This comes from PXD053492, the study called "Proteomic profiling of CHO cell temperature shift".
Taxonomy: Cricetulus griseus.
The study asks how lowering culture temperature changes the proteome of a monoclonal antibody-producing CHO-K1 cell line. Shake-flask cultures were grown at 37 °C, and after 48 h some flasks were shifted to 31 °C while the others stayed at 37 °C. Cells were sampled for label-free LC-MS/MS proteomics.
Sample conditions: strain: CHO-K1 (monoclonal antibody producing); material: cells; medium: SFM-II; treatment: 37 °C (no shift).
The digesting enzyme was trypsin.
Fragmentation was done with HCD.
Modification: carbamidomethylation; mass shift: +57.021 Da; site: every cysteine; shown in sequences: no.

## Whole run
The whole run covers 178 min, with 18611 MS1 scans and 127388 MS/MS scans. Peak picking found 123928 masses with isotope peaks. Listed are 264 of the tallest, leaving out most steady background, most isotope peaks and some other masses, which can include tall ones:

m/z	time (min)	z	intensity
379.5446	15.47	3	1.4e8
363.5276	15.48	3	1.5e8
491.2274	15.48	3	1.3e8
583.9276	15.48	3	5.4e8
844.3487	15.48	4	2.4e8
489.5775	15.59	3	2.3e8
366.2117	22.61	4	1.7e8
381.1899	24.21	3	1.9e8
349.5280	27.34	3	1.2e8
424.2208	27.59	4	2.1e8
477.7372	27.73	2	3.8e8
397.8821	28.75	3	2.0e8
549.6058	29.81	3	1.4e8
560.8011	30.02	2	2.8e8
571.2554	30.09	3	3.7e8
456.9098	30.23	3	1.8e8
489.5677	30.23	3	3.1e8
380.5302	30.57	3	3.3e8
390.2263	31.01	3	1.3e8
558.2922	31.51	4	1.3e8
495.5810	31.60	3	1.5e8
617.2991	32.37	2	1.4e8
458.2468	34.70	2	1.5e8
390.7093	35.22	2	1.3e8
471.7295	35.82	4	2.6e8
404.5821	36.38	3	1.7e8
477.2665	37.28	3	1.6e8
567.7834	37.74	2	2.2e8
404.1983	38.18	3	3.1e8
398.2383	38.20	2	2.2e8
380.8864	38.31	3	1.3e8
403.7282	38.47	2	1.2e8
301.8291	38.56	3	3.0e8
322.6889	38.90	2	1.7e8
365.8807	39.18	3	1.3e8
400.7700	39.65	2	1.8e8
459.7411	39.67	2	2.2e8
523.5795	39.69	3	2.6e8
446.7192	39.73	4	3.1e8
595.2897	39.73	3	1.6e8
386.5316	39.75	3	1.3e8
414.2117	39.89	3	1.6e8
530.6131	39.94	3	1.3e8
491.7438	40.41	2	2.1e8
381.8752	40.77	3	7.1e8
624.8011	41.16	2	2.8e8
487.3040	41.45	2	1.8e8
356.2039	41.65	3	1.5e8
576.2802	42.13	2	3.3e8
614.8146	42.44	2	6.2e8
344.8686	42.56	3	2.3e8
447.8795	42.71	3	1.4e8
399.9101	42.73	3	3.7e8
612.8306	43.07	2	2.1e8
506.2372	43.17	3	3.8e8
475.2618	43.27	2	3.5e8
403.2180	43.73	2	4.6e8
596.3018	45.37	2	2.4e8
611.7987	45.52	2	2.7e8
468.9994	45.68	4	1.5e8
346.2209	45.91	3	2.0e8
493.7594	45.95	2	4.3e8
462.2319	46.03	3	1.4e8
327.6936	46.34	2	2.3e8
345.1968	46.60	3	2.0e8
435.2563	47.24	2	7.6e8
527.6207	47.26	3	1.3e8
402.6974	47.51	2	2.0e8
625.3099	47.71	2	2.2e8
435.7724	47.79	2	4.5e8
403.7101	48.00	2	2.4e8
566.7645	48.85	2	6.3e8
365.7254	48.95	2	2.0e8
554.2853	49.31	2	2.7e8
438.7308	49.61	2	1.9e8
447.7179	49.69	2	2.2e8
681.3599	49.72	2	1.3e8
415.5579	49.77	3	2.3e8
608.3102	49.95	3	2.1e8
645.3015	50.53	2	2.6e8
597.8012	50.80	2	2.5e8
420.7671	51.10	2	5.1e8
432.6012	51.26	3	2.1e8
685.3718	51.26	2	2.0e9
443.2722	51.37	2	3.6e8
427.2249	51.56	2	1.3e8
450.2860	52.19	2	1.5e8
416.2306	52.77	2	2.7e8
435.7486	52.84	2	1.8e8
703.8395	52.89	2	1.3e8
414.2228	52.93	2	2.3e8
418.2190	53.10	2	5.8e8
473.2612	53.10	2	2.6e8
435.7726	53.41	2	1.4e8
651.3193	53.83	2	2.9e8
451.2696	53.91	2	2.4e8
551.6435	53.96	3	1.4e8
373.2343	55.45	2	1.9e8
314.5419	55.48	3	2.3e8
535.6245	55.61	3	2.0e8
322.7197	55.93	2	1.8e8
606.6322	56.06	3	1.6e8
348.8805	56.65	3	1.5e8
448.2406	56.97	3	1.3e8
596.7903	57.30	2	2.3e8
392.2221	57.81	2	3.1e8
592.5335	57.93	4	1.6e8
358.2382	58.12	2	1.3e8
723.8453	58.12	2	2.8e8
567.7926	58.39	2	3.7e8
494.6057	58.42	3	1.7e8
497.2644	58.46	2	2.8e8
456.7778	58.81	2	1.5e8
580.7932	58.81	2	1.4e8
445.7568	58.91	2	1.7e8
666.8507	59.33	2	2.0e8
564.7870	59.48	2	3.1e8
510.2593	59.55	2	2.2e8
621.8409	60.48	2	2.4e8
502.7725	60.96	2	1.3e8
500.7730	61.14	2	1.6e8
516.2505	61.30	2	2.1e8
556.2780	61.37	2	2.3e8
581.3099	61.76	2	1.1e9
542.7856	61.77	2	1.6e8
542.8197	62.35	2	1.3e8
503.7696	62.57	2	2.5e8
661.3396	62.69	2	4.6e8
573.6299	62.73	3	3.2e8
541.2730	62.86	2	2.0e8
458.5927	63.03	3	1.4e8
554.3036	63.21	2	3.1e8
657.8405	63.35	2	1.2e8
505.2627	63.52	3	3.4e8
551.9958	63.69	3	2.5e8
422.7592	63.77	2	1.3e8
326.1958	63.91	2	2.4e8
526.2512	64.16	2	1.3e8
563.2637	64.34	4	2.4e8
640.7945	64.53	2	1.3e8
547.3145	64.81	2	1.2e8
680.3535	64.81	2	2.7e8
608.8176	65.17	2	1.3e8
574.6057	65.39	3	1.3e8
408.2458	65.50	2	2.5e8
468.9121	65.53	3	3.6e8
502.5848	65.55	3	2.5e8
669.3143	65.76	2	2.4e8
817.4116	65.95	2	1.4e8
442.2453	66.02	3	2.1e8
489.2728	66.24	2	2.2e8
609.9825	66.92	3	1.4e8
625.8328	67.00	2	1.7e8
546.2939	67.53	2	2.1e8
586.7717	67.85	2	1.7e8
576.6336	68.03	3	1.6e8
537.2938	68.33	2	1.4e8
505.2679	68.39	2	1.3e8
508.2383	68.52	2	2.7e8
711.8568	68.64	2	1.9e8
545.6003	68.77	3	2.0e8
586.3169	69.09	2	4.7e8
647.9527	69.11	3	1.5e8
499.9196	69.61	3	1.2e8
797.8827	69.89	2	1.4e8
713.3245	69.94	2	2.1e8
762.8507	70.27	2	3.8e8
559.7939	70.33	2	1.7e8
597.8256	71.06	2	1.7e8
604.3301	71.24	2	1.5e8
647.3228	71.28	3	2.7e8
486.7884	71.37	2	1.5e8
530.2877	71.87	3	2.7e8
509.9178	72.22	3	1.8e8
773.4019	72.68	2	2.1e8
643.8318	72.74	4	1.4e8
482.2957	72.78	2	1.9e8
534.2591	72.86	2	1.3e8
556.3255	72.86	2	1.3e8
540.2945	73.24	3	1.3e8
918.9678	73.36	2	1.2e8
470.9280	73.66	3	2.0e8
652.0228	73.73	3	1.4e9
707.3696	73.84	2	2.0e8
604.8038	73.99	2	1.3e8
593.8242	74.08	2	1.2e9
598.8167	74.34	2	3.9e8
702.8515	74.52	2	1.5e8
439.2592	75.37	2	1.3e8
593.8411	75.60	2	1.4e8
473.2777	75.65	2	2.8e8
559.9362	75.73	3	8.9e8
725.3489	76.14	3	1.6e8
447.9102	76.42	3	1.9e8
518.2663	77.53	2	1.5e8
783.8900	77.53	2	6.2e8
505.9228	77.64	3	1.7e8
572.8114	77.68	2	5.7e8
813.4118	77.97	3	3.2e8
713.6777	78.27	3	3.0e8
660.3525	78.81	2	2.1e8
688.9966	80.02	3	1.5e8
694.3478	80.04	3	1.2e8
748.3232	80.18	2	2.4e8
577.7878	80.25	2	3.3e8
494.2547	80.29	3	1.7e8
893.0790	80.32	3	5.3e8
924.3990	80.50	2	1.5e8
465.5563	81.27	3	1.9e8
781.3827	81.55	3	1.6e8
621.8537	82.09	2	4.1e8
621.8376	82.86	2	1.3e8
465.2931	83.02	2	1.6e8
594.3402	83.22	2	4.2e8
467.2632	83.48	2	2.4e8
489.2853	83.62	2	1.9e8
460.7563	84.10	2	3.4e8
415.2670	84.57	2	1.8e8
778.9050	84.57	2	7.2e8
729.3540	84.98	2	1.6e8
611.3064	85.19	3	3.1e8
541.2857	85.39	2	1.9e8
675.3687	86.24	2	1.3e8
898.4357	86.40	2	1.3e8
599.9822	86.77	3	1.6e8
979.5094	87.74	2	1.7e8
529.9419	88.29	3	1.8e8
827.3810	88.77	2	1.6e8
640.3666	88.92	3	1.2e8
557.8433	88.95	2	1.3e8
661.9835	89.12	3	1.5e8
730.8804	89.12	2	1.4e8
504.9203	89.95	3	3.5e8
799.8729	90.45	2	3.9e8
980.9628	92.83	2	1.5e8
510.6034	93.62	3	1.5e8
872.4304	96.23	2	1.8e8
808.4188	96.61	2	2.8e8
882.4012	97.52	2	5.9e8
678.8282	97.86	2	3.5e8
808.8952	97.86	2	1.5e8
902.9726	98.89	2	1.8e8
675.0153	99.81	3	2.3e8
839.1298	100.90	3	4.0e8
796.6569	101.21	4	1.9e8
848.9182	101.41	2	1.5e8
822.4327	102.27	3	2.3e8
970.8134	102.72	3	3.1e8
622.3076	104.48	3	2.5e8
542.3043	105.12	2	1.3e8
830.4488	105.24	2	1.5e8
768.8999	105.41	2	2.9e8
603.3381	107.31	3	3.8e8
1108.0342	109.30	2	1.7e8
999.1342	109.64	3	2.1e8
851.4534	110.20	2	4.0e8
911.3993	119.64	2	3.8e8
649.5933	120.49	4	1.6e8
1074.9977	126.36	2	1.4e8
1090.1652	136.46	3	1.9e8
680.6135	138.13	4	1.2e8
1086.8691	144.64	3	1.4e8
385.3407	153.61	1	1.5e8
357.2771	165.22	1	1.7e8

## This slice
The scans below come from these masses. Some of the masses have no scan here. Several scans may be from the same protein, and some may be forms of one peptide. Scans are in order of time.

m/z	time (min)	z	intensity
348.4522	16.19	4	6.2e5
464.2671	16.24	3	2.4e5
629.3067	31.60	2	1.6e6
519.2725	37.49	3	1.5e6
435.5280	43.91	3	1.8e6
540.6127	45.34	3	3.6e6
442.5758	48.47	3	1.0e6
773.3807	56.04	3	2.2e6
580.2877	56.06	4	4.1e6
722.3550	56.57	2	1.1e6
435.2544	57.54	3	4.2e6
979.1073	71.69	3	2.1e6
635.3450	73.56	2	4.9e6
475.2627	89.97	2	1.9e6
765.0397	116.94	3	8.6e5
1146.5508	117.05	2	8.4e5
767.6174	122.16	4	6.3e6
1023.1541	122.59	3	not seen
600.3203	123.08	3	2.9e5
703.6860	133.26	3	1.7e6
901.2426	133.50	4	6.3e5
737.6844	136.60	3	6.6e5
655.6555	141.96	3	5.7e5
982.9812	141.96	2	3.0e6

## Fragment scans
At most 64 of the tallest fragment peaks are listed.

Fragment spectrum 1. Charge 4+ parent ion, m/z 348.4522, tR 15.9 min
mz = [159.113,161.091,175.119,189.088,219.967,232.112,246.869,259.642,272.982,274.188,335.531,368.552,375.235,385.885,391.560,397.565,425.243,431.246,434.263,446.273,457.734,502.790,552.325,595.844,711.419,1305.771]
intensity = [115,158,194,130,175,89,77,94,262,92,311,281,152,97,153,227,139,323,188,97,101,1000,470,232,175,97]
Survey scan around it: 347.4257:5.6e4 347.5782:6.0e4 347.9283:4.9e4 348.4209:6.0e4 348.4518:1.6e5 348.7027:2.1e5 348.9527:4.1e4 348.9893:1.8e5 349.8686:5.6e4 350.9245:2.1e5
Peaks accounted for: y1 +R = 175.119, y2 +V = 274.188, y3 +T = 375.235, y4 +A = 446.273, y7 +PPA = 711.419, y8 2+ +R = 434.263, y9 2+ +H = 502.790, y9 3+ = 335.531, y10 2+ +V = 552.325, y10 3+ = 368.552, y11 2+ +S = 595.844, y11 3+ = 397.565, y12 3+ +T = 431.246, int TS-CO = 161.091, int TS = 189.088
Possible identities:
#1 VTSVHRPPAATVR (0.99)
From: DNA polymerase delta subunit 3 (H671_3g8896, A0A061IHA4)

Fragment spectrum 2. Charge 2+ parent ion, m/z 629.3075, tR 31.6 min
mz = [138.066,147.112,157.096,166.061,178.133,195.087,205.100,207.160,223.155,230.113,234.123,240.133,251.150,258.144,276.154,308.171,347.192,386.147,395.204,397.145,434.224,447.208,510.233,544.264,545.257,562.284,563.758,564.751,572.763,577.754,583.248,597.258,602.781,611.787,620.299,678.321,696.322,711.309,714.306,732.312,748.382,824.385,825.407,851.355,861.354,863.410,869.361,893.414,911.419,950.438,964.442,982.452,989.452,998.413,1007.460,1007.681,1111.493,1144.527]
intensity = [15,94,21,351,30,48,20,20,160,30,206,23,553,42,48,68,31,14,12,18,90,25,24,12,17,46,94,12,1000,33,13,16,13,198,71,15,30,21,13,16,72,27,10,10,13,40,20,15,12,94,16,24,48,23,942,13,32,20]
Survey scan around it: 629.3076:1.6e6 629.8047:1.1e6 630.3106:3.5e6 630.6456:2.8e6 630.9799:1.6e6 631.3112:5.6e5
Peaks accounted for: y1 +K = 147.112, y2 +E = 276.154, y3 +A = 347.192, y4 +S = 434.224, y5 +Q = 562.284, y7 +SV = 748.382, y8 +D = 863.410, y9 +S = 950.438, y10 +G = 1007.460, y11 +H = 1144.527, y11 2+ = 572.763, b2 +IH = 251.150, b3 +G = 308.171, b4 +S = 395.204, b5 +D = 510.233, b6 +S = 597.258, b7 +V = 696.322, b8 +Q = 824.385, b9 +S = 911.419, b10 +A = 982.452, b11 +E = 1111.493, y2-H2O = 258.144, y5-H2O = 544.264, y5-NH3 = 545.257, y10-H2O = 989.452, y11-H2O 2+ = 563.758, b7-H2O = 678.321, b9-H2O = 893.414, b9-H2O 2+ = 447.208, b10-H2O = 964.442, a2 = 223.155, parent-H2O 2+ = 620.299, int HG = 195.087, int HGSD = 397.145
Possible identities:
#1 IHGSDSVQSAEK (0.99)
From: Nucleoside diphosphate kinase (LOC100765627, G3HBD3)

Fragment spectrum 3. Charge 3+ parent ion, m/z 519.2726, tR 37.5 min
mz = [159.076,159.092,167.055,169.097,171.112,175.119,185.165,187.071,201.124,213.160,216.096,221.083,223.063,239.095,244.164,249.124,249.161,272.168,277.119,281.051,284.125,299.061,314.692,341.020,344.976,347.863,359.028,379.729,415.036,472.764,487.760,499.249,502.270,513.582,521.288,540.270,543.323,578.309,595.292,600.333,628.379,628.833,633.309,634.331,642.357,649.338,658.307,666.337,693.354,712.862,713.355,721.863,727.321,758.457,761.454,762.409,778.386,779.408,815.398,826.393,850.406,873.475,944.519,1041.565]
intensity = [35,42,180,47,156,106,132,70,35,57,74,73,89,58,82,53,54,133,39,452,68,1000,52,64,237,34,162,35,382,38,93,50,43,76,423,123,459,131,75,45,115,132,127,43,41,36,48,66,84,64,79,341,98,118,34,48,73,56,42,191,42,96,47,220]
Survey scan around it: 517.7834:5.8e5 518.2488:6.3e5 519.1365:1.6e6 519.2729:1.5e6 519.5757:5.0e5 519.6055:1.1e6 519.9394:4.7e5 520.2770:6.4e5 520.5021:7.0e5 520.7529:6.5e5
Peaks accounted for: y1 +R = 175.119, y5 = 543.323, y5 2+ = 272.168, y7 +SK = 758.457, y7 2+ = 379.729, y8 +D = 873.475, y9 +A = 944.519, y9 2+ = 472.764, y10 +P = 1041.565, y10 2+ = 521.288, y11 2+ +N = 578.309, y12 2+ +T = 628.833, y13 2+ +E = 693.354, y14 2+ +G = 721.863, b2 +LG = 171.112, y14-H2O 2+ = 712.862, y14-NH3 2+ = 713.355, int PAD = 284.125, int PADSK = 499.249
Possible identities:
#1 LGETNPADSKPGTIR (0.99)
From: Nucleoside diphosphate kinase (LOC100765627, G3HBD3)

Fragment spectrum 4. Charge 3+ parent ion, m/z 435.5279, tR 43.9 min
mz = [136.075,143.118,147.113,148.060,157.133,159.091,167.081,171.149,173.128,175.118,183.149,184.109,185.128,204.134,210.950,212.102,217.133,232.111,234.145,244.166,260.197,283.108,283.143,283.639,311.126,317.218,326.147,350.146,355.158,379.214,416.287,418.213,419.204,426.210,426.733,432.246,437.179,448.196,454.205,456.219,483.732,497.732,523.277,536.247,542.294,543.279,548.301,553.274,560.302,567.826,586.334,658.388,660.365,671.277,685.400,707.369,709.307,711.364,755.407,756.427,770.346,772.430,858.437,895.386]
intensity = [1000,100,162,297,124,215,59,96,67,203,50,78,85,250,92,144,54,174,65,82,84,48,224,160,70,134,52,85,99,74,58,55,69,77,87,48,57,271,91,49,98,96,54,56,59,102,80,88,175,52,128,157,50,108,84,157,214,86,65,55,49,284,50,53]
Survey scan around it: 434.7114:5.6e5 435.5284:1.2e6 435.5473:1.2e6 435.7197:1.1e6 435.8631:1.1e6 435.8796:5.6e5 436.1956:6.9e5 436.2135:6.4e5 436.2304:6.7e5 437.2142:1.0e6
Peaks accounted for: y1 +E = 148.060, y2 +Y = 311.126, b6 = 709.307, b6 2+ = 355.158, b7 +W = 895.386, b7 2+ = 448.196, b8 2+ +V = 497.732, imm(Y) = 136.075, imm(W) = 159.091
Possible identities:
#1 KPCAHDWVYE (0.50)
From: Nucleoside diphosphate kinase (LOC100765627, G3HBD3), if the peptide is right

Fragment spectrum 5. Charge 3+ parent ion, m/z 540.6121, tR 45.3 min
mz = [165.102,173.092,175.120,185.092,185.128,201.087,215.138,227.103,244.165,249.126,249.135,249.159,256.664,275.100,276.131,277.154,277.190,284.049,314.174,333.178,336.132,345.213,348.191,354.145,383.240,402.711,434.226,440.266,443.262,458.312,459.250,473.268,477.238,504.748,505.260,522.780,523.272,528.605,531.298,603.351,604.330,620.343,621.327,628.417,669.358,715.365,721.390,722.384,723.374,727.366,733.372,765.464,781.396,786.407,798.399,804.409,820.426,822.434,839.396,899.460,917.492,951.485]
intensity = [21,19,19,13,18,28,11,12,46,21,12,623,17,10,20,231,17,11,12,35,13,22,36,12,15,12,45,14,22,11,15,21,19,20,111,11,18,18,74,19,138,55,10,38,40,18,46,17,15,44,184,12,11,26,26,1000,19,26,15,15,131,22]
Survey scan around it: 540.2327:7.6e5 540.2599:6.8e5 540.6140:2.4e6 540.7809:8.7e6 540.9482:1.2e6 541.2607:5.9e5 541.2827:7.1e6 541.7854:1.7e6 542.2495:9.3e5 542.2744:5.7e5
Peaks accounted for: y2 +PK = 244.165, y3 +T = 345.213, y4 +Q = 473.268, y5 +F = 620.343, y6 +T = 721.390, y7 +T = 822.434, y8 +E = 951.485, b4 = 443.262, b6 +PE = 669.358, b7 +E = 798.399, b8 +T = 899.460, y7-H2O 2+ = 402.711
Possible identities:
#1 KLNSPEETTFQTPK (0.90)
From: Nucleoporin NDC1 (Ndc1, A0A8C2N207)
Probable second peptide in the scan: YLAEVATGEK, charge 2, m/z 540.78; its peaks: b2 = 277.154, y3 = 333.178, b3 = 348.191, y4 = 434.226, b4 = 477.238, y5 = 505.260, y6 = 604.330, y7 = 733.372, y8 = 804.409, y9 = 917.492

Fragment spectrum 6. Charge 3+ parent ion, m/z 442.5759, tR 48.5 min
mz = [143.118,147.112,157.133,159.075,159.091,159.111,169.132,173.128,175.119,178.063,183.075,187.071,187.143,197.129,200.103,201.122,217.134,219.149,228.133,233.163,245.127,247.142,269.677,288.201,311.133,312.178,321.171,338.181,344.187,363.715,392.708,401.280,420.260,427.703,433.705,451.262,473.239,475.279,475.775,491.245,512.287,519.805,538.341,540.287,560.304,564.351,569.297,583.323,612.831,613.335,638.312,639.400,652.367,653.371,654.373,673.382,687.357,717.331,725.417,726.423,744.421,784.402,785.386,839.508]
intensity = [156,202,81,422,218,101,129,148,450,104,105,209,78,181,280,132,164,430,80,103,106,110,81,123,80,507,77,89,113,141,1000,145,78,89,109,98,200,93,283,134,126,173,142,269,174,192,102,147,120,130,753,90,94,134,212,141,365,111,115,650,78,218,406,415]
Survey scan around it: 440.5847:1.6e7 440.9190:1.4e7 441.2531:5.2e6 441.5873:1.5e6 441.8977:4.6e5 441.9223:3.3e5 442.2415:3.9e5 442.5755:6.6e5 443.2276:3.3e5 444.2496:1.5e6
Peaks accounted for: y1 +R = 175.119, y2 +I = 288.201, y3 +L = 401.280, y4 +H = 538.341, y4 2+ = 269.677, y5 +T = 639.400, y6 +S = 726.423, y6 2+ = 363.715, y7 +I = 839.508, y7 2+ = 420.260, y9 2+ +AQ = 519.805, y11 2+ +GE = 612.831, b2 +TG = 159.075, y8-H2O 2+ = 475.279, y8-NH3 2+ = 475.775, y11 2+ iso1 = 613.335
Possible identities:
#1 TGEAQISTHLIR (0.99)
From: GDP-fucose protein O-fucosyltransferase 1 (POFUT1, P83337)

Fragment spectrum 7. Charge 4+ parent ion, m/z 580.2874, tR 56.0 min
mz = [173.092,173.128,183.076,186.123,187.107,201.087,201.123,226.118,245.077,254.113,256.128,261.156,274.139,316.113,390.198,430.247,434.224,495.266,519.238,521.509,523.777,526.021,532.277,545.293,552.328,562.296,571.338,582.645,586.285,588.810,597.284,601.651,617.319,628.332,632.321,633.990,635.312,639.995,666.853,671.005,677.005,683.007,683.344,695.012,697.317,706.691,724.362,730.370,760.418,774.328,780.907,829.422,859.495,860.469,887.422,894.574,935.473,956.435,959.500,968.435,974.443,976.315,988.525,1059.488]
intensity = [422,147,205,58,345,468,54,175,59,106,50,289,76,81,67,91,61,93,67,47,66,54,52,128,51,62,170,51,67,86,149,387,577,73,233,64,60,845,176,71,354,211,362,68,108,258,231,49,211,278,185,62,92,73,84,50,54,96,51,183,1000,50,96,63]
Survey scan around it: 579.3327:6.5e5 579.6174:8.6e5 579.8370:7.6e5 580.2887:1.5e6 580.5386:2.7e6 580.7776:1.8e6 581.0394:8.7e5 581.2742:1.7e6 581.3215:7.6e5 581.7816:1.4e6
Peaks accounted for: y2 +NK = 261.156, y3 +E = 390.198, y4 +E = 519.238, y5 +L = 632.321, y6 +K = 760.418, y7 +V = 859.495, y7 2+ = 430.247, y8 +E = 988.525, y9 2+ +T = 545.293, y10 2+ +S = 588.810, y11 2+ +G = 617.319, y12 2+ +V = 666.853, y13 2+ +D = 724.362, y14 2+ +L = 780.907, y16 3+ +GK = 582.645, y17 3+ +G = 601.651, y18 2+ +D = 959.500, y18 3+ = 639.995, y19 3+ +E = 683.007, y20 3+ +A = 706.691, y21 3+ +A = 730.370, b2 +EA = 201.087, b2-H2O = 183.076, b3-H2O = 254.113, b10-H2O = 968.435, a2 = 173.092, int GK = 186.123, int ED = 245.077, int AED = 316.113, y19 3+ iso1 = 683.344
Possible identities:
#1 EAAEDGGKLDVGSTEVKLEENK (0.99)
From: B-cell receptor-associated protein (Bcap31, G3HSX3)

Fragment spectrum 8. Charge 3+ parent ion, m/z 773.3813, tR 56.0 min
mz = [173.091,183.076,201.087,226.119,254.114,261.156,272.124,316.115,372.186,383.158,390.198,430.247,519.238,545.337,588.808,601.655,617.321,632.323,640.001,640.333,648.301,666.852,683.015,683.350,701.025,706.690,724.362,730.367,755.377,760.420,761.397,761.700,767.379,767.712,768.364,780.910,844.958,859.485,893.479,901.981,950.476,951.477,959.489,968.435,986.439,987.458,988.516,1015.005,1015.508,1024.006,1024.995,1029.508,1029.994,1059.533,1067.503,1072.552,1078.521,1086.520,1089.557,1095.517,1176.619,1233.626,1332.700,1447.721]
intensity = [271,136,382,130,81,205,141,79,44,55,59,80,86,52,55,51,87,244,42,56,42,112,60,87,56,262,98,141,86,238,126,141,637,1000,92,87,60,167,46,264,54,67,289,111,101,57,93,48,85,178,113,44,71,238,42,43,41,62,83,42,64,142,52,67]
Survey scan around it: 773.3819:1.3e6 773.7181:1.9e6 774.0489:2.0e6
Same neutral mass as scan 7, at another charge and at about the same time. The peaks in common include scan 7's y11 2+, y12 2+, y13 2+, y14 2+, y18 2+, y19 3+, y20 3+ and y21 3+.
Peaks accounted for: y2 +NK = 261.156, y3 +E = 390.198, y4 +E = 519.238, y5 +L = 632.323, y6 +K = 760.420, y7 +V = 859.485, y7 2+ = 430.247, y8 +E = 988.516, y10 +ST = 1176.619, y10 2+ = 588.808, y11 +G = 1233.626, y11 2+ = 617.321, y12 +V = 1332.700, y12 2+ = 666.852, y13 +D = 1447.721, y13 2+ = 724.362, y14 2+ +L = 780.910, y15 2+ +K = 844.958, y17 2+ +GG = 901.981, y18 2+ +D = 959.489, y19 2+ +E = 1024.006, y19 3+ = 683.015, y20 2+ +A = 1059.533, y20 3+ = 706.690, y21 3+ +A = 730.367, b2 +EA = 201.087, b3 +A = 272.124, b10 = 986.439, b20 2+ = 1029.508, b21 2+ +N = 1086.520, y3-H2O = 372.186, y9-NH3 = 1072.552, y17-NH3 2+ = 893.479, y18-H2O 2+ = 950.476, y19-H2O 2+ = 1015.005, y19-NH3 2+ = 1015.508, b2-H2O = 183.076, b3-H2O = 254.114, b4-H2O = 383.158, b10-H2O = 968.435, b11-H2O = 1067.503, a2 = 173.091, parent-H2O 3+ = 767.379, parent-NH3 3+ = 767.712, int AED = 316.115, y19 3+ iso1 = 683.350
Possible identities:
#1 EAAEDGGKLDVGSTEVKLEENK (0.99)
From: B-cell receptor-associated protein (Bcap31, G3HSX3)

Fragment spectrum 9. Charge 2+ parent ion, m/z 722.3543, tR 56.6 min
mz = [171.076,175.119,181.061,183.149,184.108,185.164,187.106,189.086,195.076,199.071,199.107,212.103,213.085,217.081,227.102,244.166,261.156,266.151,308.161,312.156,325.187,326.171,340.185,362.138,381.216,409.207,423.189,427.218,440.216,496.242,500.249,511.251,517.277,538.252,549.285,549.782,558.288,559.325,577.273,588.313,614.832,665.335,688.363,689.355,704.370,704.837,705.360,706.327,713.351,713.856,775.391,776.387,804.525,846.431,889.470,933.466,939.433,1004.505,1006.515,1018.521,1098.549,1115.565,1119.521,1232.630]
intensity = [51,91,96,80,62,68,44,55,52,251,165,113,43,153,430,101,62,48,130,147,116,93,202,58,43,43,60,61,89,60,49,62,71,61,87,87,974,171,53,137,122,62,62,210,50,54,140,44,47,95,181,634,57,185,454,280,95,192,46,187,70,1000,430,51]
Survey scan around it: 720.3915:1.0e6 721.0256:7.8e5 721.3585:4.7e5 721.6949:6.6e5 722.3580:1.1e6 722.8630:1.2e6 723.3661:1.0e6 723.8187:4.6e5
Peaks accounted for: y1 +R = 175.119, y5 = 559.325, y6 +E = 688.363, y7 +S = 775.391, y8 +A = 846.431, y9 +S = 933.466, y10 +A = 1004.505, y11 +D = 1119.521, y12 +L = 1232.630, y13 2+ +P = 665.335, b2 +NP = 212.103, b3 +L = 325.187, b4 +D = 440.216, b5 +A = 511.251, b2-NH3 = 195.076, b3-NH3 = 308.161, b4-NH3 = 423.189, a2 = 184.108, parent-H2O 2+ = 713.351, int PLD = 326.171, int EPI = 340.185, int SEPI = 427.218
Possible identities:
#1 NPLDASASEPISSR (0.99)
From: Citron Rho-interacting kinase (Cit, A0A9J7FVR6)

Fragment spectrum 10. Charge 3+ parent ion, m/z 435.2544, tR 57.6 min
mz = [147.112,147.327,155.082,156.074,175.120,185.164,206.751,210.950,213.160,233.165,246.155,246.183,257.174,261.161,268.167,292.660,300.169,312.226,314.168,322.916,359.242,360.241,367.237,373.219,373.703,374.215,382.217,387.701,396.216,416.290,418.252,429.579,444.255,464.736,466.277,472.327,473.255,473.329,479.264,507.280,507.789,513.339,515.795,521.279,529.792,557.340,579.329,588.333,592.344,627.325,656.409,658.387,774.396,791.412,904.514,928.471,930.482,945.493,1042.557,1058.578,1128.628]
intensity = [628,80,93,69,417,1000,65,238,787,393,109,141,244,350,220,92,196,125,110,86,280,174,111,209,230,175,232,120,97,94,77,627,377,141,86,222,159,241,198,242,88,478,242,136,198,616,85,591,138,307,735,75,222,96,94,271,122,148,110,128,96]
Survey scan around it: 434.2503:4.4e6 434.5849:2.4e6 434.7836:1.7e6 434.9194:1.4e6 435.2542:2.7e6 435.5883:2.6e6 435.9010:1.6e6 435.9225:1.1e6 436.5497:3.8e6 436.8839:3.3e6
Peaks accounted for: y1 +K = 147.112, y2 +V = 246.183, y4 +GL = 416.290, y5 +P = 513.339, y5 2+ = 257.174, y8 +PFF = 904.514, y10 2+ +DR = 588.333, b6 = 791.412, b6 2+ = 396.216, b8 +PG = 945.493, b8 2+ = 473.255, b9 +L = 1058.578, b9 2+ = 529.792, b10 2+ +V = 579.329, y8-NH3 2+ = 444.255, b3-H2O = 382.217, b4-H2O = 479.264, b5-NH3 = 627.325, b5-NH3 2+ = 314.168, b6-NH3 = 774.396, b6-NH3 2+ = 387.701, b8-NH3 = 928.471, b8-NH3 2+ = 464.736, b9-NH3 2+ = 521.279, parent-NH3 3+ = 429.579, int PG = 155.082, int LV-CO = 185.164, int LV = 213.160, int PGL = 268.167, int PGLV = 367.237
Possible identities:
#1 KDRPFFPGLVK (0.99)
From: Nucleoside diphosphate kinase (LOC100765627, G3HBD3)

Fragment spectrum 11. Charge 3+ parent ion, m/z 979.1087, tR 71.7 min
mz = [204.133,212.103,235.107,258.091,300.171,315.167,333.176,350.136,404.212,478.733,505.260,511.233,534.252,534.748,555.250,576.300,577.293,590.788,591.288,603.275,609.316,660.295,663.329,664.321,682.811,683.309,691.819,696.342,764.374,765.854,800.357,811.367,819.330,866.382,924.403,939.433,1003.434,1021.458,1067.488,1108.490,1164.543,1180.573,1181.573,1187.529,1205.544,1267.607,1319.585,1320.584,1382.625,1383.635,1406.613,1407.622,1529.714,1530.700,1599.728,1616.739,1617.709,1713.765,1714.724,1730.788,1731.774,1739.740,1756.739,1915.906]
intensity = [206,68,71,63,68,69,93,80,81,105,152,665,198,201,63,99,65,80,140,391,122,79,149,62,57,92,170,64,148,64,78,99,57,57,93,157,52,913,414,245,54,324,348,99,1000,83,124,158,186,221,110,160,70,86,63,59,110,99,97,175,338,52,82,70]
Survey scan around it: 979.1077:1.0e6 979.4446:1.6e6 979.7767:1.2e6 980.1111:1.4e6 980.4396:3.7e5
Peaks accounted for: y2 +GK = 204.133, y3 +E = 333.176, y4 +A = 404.212, y5 +T = 505.260, y6 +A = 576.300, y7 +S = 663.329, y8 +T = 764.374, y9 +C = 924.403, y10 +P = 1021.458, y10 2+ = 511.233, y11 +S = 1108.490, y12 +P = 1205.544, y12 2+ = 603.275, y13 +N = 1319.585, y13 2+ = 660.295, y14 +S = 1406.613, b2 +LW = 300.171, b5 +THA = 609.316, b6 +S = 696.342, b7 +D = 811.367, b8 +Q = 939.433, b9 +Q = 1067.488, b9 2+ = 534.252, b10 +I = 1180.573, b10 2+ = 590.788, b11 +S = 1267.607, b12 +D = 1382.625, b12 2+ = 691.819, b13 +F = 1529.714, b14 +S = 1616.739, b15 +N = 1730.788, y3-H2O = 315.167, y10-H2O = 1003.434, y12-H2O = 1187.529, b12-H2O 2+ = 682.811, b12-NH3 2+ = 683.309, b14-NH3 = 1599.728, b14-NH3 2+ = 800.357, b15-NH3 = 1713.765, int NP = 212.103, int FS = 235.107, int PC = 258.091, int SDF = 350.136, b10 iso1 = 1181.573, y13 iso1 = 1320.584, b12 iso1 = 1383.635, y14 iso1 = 1407.622
Possible identities:
#1 LWTHASDQQISDFSNPSPCTSATAEGK (0.99)
From: Nucleoporin NDC1 (Ndc1, A0A8C2N207)

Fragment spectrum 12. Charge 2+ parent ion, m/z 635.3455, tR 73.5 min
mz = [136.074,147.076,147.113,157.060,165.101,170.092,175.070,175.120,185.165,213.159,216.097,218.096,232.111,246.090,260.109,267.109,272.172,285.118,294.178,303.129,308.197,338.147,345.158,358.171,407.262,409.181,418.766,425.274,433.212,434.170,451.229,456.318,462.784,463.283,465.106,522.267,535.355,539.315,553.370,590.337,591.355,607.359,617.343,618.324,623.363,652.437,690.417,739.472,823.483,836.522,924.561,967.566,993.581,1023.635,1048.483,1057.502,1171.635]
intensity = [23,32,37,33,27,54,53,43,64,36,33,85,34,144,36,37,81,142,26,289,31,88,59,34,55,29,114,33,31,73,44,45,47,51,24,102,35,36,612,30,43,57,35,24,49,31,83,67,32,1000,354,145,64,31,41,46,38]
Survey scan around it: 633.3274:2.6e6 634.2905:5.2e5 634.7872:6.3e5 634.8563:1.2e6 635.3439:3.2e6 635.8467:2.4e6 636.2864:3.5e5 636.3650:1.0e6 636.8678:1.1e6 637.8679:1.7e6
Peaks accounted for: y1 +K = 147.113, y4 +PLV = 456.318, y5 +P = 553.370, y6 +V = 652.437, y7 +S = 739.472, y8 +P = 836.522, y8 2+ = 418.766, y9 +M = 967.566, b2 +SS = 175.070, b3 +Q = 303.129, b4 +M = 434.170, y10-H2O 2+ = 539.315, b2-H2O = 157.060, b3-H2O = 285.118, a2 = 147.076, int LV-CO = 185.165, int LV = 213.159, int SQ = 216.097, int QM-CO = 232.111, int QM = 260.109, int VPP = 294.178, int PPL = 308.197, int VPPL = 407.262
Possible identities:
#1 SSQMPSVPPLVK (0.99)
From: Nucleoporin NDC1 (Ndc1, A0A8C2N207)

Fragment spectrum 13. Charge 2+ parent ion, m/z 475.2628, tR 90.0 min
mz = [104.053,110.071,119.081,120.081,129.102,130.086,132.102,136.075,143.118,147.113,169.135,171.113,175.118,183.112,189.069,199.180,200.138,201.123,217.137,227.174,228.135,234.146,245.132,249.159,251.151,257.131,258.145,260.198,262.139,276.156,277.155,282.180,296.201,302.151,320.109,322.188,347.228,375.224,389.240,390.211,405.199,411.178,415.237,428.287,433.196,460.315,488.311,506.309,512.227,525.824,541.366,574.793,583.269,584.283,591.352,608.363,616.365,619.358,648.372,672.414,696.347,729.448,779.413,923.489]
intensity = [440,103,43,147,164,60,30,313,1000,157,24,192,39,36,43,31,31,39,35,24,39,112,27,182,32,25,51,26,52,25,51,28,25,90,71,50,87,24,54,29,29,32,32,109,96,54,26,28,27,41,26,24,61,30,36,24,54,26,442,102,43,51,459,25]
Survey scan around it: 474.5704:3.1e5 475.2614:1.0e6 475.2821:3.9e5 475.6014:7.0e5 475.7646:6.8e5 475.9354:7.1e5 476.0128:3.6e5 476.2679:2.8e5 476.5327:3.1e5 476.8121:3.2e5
Peaks accounted for: y1 +K = 147.113, y2 +S = 234.146, y3 +L = 347.228, y4 +L = 460.315, y5 +M = 591.352, y6 +G = 648.372, y7 +M = 779.413, y7 2+ = 390.211, b2 +GI = 171.113, b3 +M = 302.151, y1-H2O = 129.102, y1-NH3 = 130.086, a2 = 143.118, int LS-H2O = 183.112, int MG = 189.069, int LL-CO = 199.180, int LS = 201.123, int IM-CO = 217.137, int LL = 227.174, int IM = 245.132, int MGM = 320.109, int GMLL = 415.237, int IMGM = 433.196, imm(M) = 104.053
Possible identities:
#1 GIMGMLLSK (0.99)
From: DNA polymerase delta subunit 3 (H671_3g8896, A0A061IHA4)
Probable second peptide in the scan: TCLHAILNILEK, charge 3, m/z 475.60; its peaks: y2 = 276.156, y3 = 389.240, b4 = 512.227, y5 = 616.365, b6 = 696.347, y6 = 729.448

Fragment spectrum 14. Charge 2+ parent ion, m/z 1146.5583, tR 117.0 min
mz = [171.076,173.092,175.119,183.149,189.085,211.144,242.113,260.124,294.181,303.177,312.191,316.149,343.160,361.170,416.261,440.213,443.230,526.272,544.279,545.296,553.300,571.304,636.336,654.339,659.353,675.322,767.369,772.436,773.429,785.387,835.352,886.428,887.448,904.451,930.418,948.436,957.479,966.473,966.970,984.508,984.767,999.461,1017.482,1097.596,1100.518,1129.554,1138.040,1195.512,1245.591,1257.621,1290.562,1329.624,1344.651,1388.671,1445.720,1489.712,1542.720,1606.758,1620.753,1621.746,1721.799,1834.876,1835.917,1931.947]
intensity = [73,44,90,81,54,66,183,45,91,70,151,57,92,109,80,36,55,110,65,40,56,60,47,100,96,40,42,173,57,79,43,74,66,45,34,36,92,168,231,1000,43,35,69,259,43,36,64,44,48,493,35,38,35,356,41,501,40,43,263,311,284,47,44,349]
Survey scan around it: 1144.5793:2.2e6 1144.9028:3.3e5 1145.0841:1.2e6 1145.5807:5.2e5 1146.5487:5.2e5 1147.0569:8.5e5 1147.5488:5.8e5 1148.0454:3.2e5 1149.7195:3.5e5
Peaks accounted for: y1 +R = 175.119, y2 +Q = 303.177, y3 +I = 416.261, y4 +E = 545.296, y5 +N = 659.353, y6 +L = 772.436, y7 +D = 887.448, y8 +P = 984.508, y9 +L = 1097.596, y10 +C = 1257.621, y11 +M = 1388.671, y12 +T = 1489.712, y13 +M = 1620.753, y14 +T = 1721.799, y15 +L = 1834.876, y16 +P = 1931.947, y16 2+ = 966.473, b2 +ST = 189.085, b3 +A = 260.124, b4 +T = 361.170, b6 +PL = 571.304, b9 +TMT = 904.451, b11 +MC = 1195.512, y16-H2O 2+ = 957.479, b2-H2O = 171.076, b3-H2O = 242.113, b4-H2O = 343.160, b5-H2O = 440.213, b6-H2O = 553.300, b7-H2O = 654.339, b8-H2O = 785.387, b9-H2O = 886.428, b10-H2O = 1017.482, parent-NH3 2+ = 1138.040, int TA = 173.092, int PL-CO = 183.149, int PL = 211.144, int TPL-H2O = 294.181, int TPL = 312.191, int PLTM = 443.230, int PLTMT = 544.279, int PLTMTM = 675.322, y16 2+ iso1 = 966.970, y13 iso1 = 1621.746
Possible identities:
#1 STATPLTMTMCLPDLNEIQR (0.99)
From: GDP-fucose protein O-fucosyltransferase 1 (POFUT1, P83337)

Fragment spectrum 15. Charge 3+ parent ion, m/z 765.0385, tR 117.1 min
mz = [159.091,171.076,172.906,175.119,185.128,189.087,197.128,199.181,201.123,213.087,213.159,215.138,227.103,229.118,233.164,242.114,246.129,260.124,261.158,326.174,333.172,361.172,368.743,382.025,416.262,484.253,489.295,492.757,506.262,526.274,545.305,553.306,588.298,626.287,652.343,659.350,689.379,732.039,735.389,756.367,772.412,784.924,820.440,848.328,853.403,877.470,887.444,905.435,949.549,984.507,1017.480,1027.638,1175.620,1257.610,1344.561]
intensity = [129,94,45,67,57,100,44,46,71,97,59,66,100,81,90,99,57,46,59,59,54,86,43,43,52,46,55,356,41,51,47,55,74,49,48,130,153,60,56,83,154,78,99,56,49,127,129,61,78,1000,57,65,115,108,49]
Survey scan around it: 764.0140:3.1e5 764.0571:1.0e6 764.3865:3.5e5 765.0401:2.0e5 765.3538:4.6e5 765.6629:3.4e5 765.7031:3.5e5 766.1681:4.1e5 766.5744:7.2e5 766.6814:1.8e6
Peaks accounted for: y1 +R = 175.119, y3 +IQ = 416.262, y4 +E = 545.305, y5 +N = 659.350, y8 +PDL = 984.507, y8 2+ = 492.757, y10 +CL = 1257.610, b2 +ST = 189.087, b3 +A = 260.124, b4 +T = 361.172, y8-NH3 2+ = 484.253, b2-H2O = 171.076, b3-H2O = 242.114, b10-H2O = 1017.480, int LT-H2O = 197.128, int DL-CO = 201.123, int PD = 213.087, int LT = 215.138, int DL = 229.118
Possible identities:
#1 STATPLTMTMCLPDLNEIQR via the M+1 peak (0.99)
From: GDP-fucose protein O-fucosyltransferase 1 (POFUT1, P83337)

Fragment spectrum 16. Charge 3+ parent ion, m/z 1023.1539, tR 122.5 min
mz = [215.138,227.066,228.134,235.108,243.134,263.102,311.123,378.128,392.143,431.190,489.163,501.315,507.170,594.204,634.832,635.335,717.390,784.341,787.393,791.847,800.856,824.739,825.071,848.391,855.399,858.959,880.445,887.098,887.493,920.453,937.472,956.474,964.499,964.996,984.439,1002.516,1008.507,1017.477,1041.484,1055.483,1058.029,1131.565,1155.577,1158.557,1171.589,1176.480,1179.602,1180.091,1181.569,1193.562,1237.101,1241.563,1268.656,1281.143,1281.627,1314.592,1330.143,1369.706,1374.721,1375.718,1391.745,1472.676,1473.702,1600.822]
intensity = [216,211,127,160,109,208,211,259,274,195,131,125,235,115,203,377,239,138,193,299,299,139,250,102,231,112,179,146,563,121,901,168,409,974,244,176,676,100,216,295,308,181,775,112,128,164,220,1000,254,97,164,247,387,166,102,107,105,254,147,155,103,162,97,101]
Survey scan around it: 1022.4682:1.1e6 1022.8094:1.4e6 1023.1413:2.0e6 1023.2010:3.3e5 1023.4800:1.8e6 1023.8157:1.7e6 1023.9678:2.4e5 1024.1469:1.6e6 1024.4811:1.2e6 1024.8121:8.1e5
Peaks accounted for: y2 +YE = 311.123, y9 = 1176.480, y12 2+ +DYK = 791.847, y13 2+ +I = 848.391, b2 +EI = 243.134, b13 = 1600.822, a2 = 215.138, parent-NH3 3+ = 1017.477
Possible identities:
#1 EISLWFKPEELIDYKPCAHDWVYE (0.90)
From: Nucleoside diphosphate kinase (LOC100765627, G3HBD3)

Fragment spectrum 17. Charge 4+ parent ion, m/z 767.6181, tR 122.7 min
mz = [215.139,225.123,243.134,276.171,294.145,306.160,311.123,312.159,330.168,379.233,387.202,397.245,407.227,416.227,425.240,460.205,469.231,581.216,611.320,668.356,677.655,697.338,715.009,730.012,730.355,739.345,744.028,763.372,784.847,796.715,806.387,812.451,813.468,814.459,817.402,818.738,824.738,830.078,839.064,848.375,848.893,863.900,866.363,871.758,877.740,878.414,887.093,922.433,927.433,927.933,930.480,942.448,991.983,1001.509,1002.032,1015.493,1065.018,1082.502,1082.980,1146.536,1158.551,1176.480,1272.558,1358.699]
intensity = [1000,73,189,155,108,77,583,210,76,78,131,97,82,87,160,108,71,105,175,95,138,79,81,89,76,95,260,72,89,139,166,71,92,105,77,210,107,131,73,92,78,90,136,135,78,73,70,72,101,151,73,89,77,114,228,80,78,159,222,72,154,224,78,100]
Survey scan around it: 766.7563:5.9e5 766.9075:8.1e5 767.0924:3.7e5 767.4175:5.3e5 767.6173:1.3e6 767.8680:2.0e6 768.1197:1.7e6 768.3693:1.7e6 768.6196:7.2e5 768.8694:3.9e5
Same neutral mass as scan 16, at another charge and at about the same time. Recurring here: scan 16's b2, y2, y9 and y13 2+.
Peaks accounted for: y2 +YE = 311.123, y7 2+ = 460.205, y9 +PC = 1176.480, y13 2+ = 848.375, y17 2+ = 1082.502, y18 2+ +K = 1146.536, y22 3+ = 942.448, b2 +EI = 243.134, b3 +S = 330.168, b20 3+ = 824.738, b2-H2O = 225.123, b3-H2O = 312.159, b4-H2O = 425.240, b5-H2O = 611.320, a2 = 215.139, parent-NH3 4+ = 763.372, int SLW = 387.202, int PEEL = 469.231, int PCAHD = 581.216, int PEELID = 697.338
Possible identities:
#1 EISLWFKPEELIDYKPCAHDWVYE (0.90)
From: Nucleoside diphosphate kinase (LOC100765627, G3HBD3)

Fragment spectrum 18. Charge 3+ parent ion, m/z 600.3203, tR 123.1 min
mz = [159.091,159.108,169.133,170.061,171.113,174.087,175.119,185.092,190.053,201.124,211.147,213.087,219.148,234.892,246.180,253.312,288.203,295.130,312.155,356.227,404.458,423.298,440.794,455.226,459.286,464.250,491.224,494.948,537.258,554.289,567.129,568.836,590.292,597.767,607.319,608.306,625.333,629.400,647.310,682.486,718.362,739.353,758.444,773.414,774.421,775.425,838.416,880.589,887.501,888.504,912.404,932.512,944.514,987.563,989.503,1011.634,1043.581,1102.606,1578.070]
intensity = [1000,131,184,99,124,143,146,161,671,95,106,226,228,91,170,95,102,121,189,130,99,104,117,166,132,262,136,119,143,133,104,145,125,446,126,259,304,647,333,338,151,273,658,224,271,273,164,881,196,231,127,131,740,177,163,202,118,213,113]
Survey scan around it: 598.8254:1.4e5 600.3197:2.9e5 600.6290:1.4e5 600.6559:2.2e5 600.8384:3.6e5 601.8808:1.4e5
Peaks accounted for: y2 +VK = 246.180, y4 +NV = 459.286, y6 +GL = 629.400, y7 +E = 758.444, y8 +W = 944.514, y9 +V = 1043.581, b5 = 455.226, b6 +V = 554.289, b7 +A = 625.333, y8-NH3 2+ = 464.250, b6-NH3 = 537.258, b7-H2O = 607.319, b7-NH3 = 608.306, b8-NH3 = 739.353, b9-NH3 = 838.416, a2 = 174.087, imm(W) = 159.091
Possible identities:
#1 NSGPVVAMVWEGLNVVK (0.99)
From: Nucleoside diphosphate kinase (LOC100765627, G3HBD3)

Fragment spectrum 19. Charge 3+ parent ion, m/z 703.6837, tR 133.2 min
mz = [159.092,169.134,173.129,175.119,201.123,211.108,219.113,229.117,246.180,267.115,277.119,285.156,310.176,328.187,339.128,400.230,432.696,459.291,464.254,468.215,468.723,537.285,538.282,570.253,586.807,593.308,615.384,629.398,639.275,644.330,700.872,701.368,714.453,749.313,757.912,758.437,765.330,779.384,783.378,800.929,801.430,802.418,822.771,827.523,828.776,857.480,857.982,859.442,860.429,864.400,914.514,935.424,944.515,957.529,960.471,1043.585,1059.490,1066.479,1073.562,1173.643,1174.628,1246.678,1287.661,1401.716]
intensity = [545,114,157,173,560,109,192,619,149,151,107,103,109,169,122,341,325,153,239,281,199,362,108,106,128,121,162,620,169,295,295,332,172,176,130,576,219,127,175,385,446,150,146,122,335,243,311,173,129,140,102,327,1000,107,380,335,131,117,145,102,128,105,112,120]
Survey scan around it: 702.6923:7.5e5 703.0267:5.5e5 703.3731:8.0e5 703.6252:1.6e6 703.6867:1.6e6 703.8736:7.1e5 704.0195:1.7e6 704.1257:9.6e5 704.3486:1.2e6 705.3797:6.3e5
Compared with scan 18, the neutral mass is about 310.09 Da heavier. Recurring here: that scan's y2, y4, y6, y7, y8 and y9. Moved by the same mass: that scan's b5 to 765.330 (b7 here), b7 to 935.424 (b9 here).
Peaks accounted for: y2 +VK = 246.180, y3 2+ +V = 173.129, y4 +N = 459.291, y6 +GL = 629.398, y7 +E = 758.437, y8 +W = 944.515, y9 +V = 1043.585, y10 +M = 1174.628, b7 = 765.330, b8 +V = 864.400, b9 +A = 935.424, b10 +M = 1066.479, y8-NH3 2+ = 464.254, int GLN = 285.156, imm(W) = 159.092
Possible identities:
#1 YM[Oxidation]NSGPVVAMVWEGLNVVK (0.99)
From: Nucleoside diphosphate kinase (LOC100765627, G3HBD3)
Probable second peptide in the scan: EVVPGDSVNSLLSILDVITGHQHPQR, charge 4, m/z 703.37; its peaks: y1 = 175.119, b2 = 229.117, b3 = 328.187, y3 = 400.230, y4 = 537.285, y8 = 960.471, y9 = 1073.562, y11 = 1287.661

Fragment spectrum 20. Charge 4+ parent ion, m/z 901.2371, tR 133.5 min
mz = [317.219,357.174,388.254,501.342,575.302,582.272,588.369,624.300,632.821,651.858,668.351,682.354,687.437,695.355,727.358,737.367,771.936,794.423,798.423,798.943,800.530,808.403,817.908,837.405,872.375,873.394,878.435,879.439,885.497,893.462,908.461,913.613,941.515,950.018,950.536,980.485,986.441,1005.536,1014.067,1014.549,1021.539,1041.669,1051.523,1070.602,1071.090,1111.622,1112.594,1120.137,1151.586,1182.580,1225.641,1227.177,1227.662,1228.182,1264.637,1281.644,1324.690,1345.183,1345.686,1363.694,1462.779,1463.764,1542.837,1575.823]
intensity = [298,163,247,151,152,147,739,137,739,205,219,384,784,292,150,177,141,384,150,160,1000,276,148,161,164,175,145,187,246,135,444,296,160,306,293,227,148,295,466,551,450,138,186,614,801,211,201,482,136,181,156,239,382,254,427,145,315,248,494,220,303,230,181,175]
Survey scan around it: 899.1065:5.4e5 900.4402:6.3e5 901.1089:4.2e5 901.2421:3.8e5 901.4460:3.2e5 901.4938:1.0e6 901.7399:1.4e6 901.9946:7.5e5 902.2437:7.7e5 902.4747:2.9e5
Peaks accounted for: y3 +GLK = 317.219, y4 +A = 388.254, y5 +L = 501.342, y6 +S = 588.369, y7 +V = 687.437, y8 +L = 800.530, y9 +I = 913.613, y10 +Q = 1041.669, y14 2+ = 771.936, y16 2+ +NL = 885.497, y17 2+ +E = 950.018, y18 2+ +Q = 1014.067, y19 2+ +L = 1070.602, y20 2+ +V = 1120.137, y22 2+ +DV = 1227.177, b5 = 582.272, b6 +L = 695.355, b7 +V = 794.423, b8 +N = 908.461, b9 +I = 1021.539, b10 2+ +Q = 575.302, b11 +D = 1264.637, b11 2+ = 632.821, b12 +V = 1363.694, b12 2+ = 682.354, b13 +V = 1462.779, b23 2+ = 1345.183, b26 3+ +ILV = 1005.536, y17-NH3 2+ = 941.515, y20-NH3 2+ = 1111.622, b11-NH3 2+ = 624.300, b12-H2O = 1345.686
Possible identities:
#1 VMDVHLVNIQDVVLQENLEKEDQILVSLAGLK (0.99)
From: TBC1 domain family member 5 (Tbc1d5, A0A9J7JAR7)

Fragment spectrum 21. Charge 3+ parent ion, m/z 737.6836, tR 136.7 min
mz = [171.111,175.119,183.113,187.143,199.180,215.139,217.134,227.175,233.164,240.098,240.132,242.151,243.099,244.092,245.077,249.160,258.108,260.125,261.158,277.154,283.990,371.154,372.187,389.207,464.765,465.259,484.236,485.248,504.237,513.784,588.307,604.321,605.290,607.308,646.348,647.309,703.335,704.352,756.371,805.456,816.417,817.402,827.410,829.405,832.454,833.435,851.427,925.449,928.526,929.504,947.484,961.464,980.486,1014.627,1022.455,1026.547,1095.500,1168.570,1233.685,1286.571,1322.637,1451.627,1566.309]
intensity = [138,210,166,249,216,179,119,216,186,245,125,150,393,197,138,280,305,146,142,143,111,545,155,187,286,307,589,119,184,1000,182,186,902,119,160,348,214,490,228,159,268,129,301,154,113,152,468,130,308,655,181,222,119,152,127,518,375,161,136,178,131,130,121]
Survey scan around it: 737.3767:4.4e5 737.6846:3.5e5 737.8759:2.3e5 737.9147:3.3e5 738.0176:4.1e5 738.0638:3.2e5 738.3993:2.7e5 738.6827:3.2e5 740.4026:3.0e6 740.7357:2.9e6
Peaks accounted for: y2 +NK = 261.158, y3 +Q = 389.207, y4 +D = 504.237, y5 +T = 605.290, y6 +V = 704.352, y7 +F = 851.427, y8 +E = 980.486, y9 +D = 1095.500, y11 +NI = 1322.637, b2 +[Acetyl]-AE = 243.099, b3 +Q = 371.154, b4 +L = 484.236, b5 +Y = 647.309, y3-NH3 = 372.187
Possible identities:
#1 [Acetyl]-AEQLYLENIDEFVTDQNK (0.99)
From: DNA polymerase delta subunit 3 (H671_3g8896, A0A061IHA4)

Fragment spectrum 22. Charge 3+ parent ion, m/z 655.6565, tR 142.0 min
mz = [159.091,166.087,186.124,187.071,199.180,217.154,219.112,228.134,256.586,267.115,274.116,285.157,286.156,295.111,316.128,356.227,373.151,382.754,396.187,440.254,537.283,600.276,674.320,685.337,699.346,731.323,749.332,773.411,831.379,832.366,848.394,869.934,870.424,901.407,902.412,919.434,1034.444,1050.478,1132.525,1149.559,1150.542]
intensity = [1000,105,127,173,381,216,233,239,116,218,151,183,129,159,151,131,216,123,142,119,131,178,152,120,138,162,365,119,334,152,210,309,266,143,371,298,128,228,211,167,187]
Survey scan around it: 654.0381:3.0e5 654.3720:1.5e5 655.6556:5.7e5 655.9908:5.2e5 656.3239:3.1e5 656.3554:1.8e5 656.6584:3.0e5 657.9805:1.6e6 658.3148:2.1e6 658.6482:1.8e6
Peaks accounted for: y2 +VV = 217.154, b2 +YM = 295.111, b7 = 749.332, b8 +V = 848.394, b9 +A = 919.434, b10 +M = 1050.478, b11 +V = 1149.559, b7-H2O = 731.323, b8-NH3 = 831.379, b9-NH3 = 902.412, b11-NH3 = 1132.525, a2 = 267.115, int EG = 187.071, int LN = 228.134, int GLN = 285.157, int VW = 286.156, int WE = 316.128, int WEG = 373.151, imm(W) = 159.091
Possible identities:
#1 YMNSGPVVAMVWEGLNVV (0.90)
From: Nucleoside diphosphate kinase (LOC100765627, G3HBD3)

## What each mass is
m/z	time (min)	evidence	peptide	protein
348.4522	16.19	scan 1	VTSVHRPPAATVR	DNA polymerase delta subunit 3 (A0A061IHA4)
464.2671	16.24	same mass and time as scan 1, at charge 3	VTSVHRPPAATVR	DNA polymerase delta subunit 3 (A0A061IHA4)
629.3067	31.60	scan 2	IHGSDSVQSAEK	Nucleoside diphosphate kinase (G3HBD3)
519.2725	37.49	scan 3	LGETNPADSKPGTIR	Nucleoside diphosphate kinase (G3HBD3)
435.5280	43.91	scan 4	KPCAHDWVYE (uncertain)	Nucleoside diphosphate kinase (G3HBD3), if the peptide is right
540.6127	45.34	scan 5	KLNSPEETTFQTPK	Ndc1
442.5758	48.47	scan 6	TGEAQISTHLIR	POFUT1
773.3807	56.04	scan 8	EAAEDGGKLDVGSTEVKLEENK	Bcap31
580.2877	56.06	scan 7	EAAEDGGKLDVGSTEVKLEENK	Bcap31
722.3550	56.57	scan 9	NPLDASASEPISSR	Cit
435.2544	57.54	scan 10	KDRPFFPGLVK	Nucleoside diphosphate kinase (G3HBD3)
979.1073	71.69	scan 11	LWTHASDQQISDFSNPSPCTSATAEGK	Ndc1
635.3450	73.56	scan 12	SSQMPSVPPLVK	Ndc1
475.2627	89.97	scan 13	GIMGMLLSK	DNA polymerase delta subunit 3 (A0A061IHA4)
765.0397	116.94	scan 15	STATPLTMTMCLPDLNEIQR via the M+1 peak	POFUT1
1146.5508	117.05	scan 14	STATPLTMTMCLPDLNEIQR	POFUT1
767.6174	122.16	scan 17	EISLWFKPEELIDYKPCAHDWVYE	Nucleoside diphosphate kinase (G3HBD3)
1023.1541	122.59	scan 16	EISLWFKPEELIDYKPCAHDWVYE	Nucleoside diphosphate kinase (G3HBD3)
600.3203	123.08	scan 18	NSGPVVAMVWEGLNVVK	Nucleoside diphosphate kinase (G3HBD3)
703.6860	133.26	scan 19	YM[Oxidation]NSGPVVAMVWEGLNVVK	Nucleoside diphosphate kinase (G3HBD3)
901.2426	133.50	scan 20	VMDVHLVNIQDVVLQENLEKEDQILVSLAGLK	Tbc1d5
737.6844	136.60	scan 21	[Acetyl]-AEQLYLENIDEFVTDQNK	DNA polymerase delta subunit 3 (A0A061IHA4)
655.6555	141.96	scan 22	YMNSGPVVAMVWEGLNVV	Nucleoside diphosphate kinase (G3HBD3)
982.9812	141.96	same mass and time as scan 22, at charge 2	YMNSGPVVAMVWEGLNVV	Nucleoside diphosphate kinase (G3HBD3)

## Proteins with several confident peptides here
- Scans 1, 13 and 21: 3 peptides of DNA polymerase delta subunit 3 (H671_3g8896, A0A061IHA4). These scans cover residues 2-19, 189-197 and 454-466 of its 499 residues.
- Scans 2, 3, 10, 16, 17, 18, 19 and 22: 7 peptides of Nucleoside diphosphate kinase (LOC100765627, G3HBD3). These scans cover residues 56-85, 91-105 and 117-152 of its 152 residues. Scan 4 may belong here too.
- Scans 5, 11 and 12: 3 peptides of Nucleoporin NDC1 (Ndc1, A0A8C2N207). These scans cover residues 506-531 and 585-611 of its 775 residues.
- Scans 6, 14 and 15: 2 peptides of GDP-fucose protein O-fucosyltransferase 1 (POFUT1, P83337). These scans cover residues 225-236 and 277-296 of its 392 residues.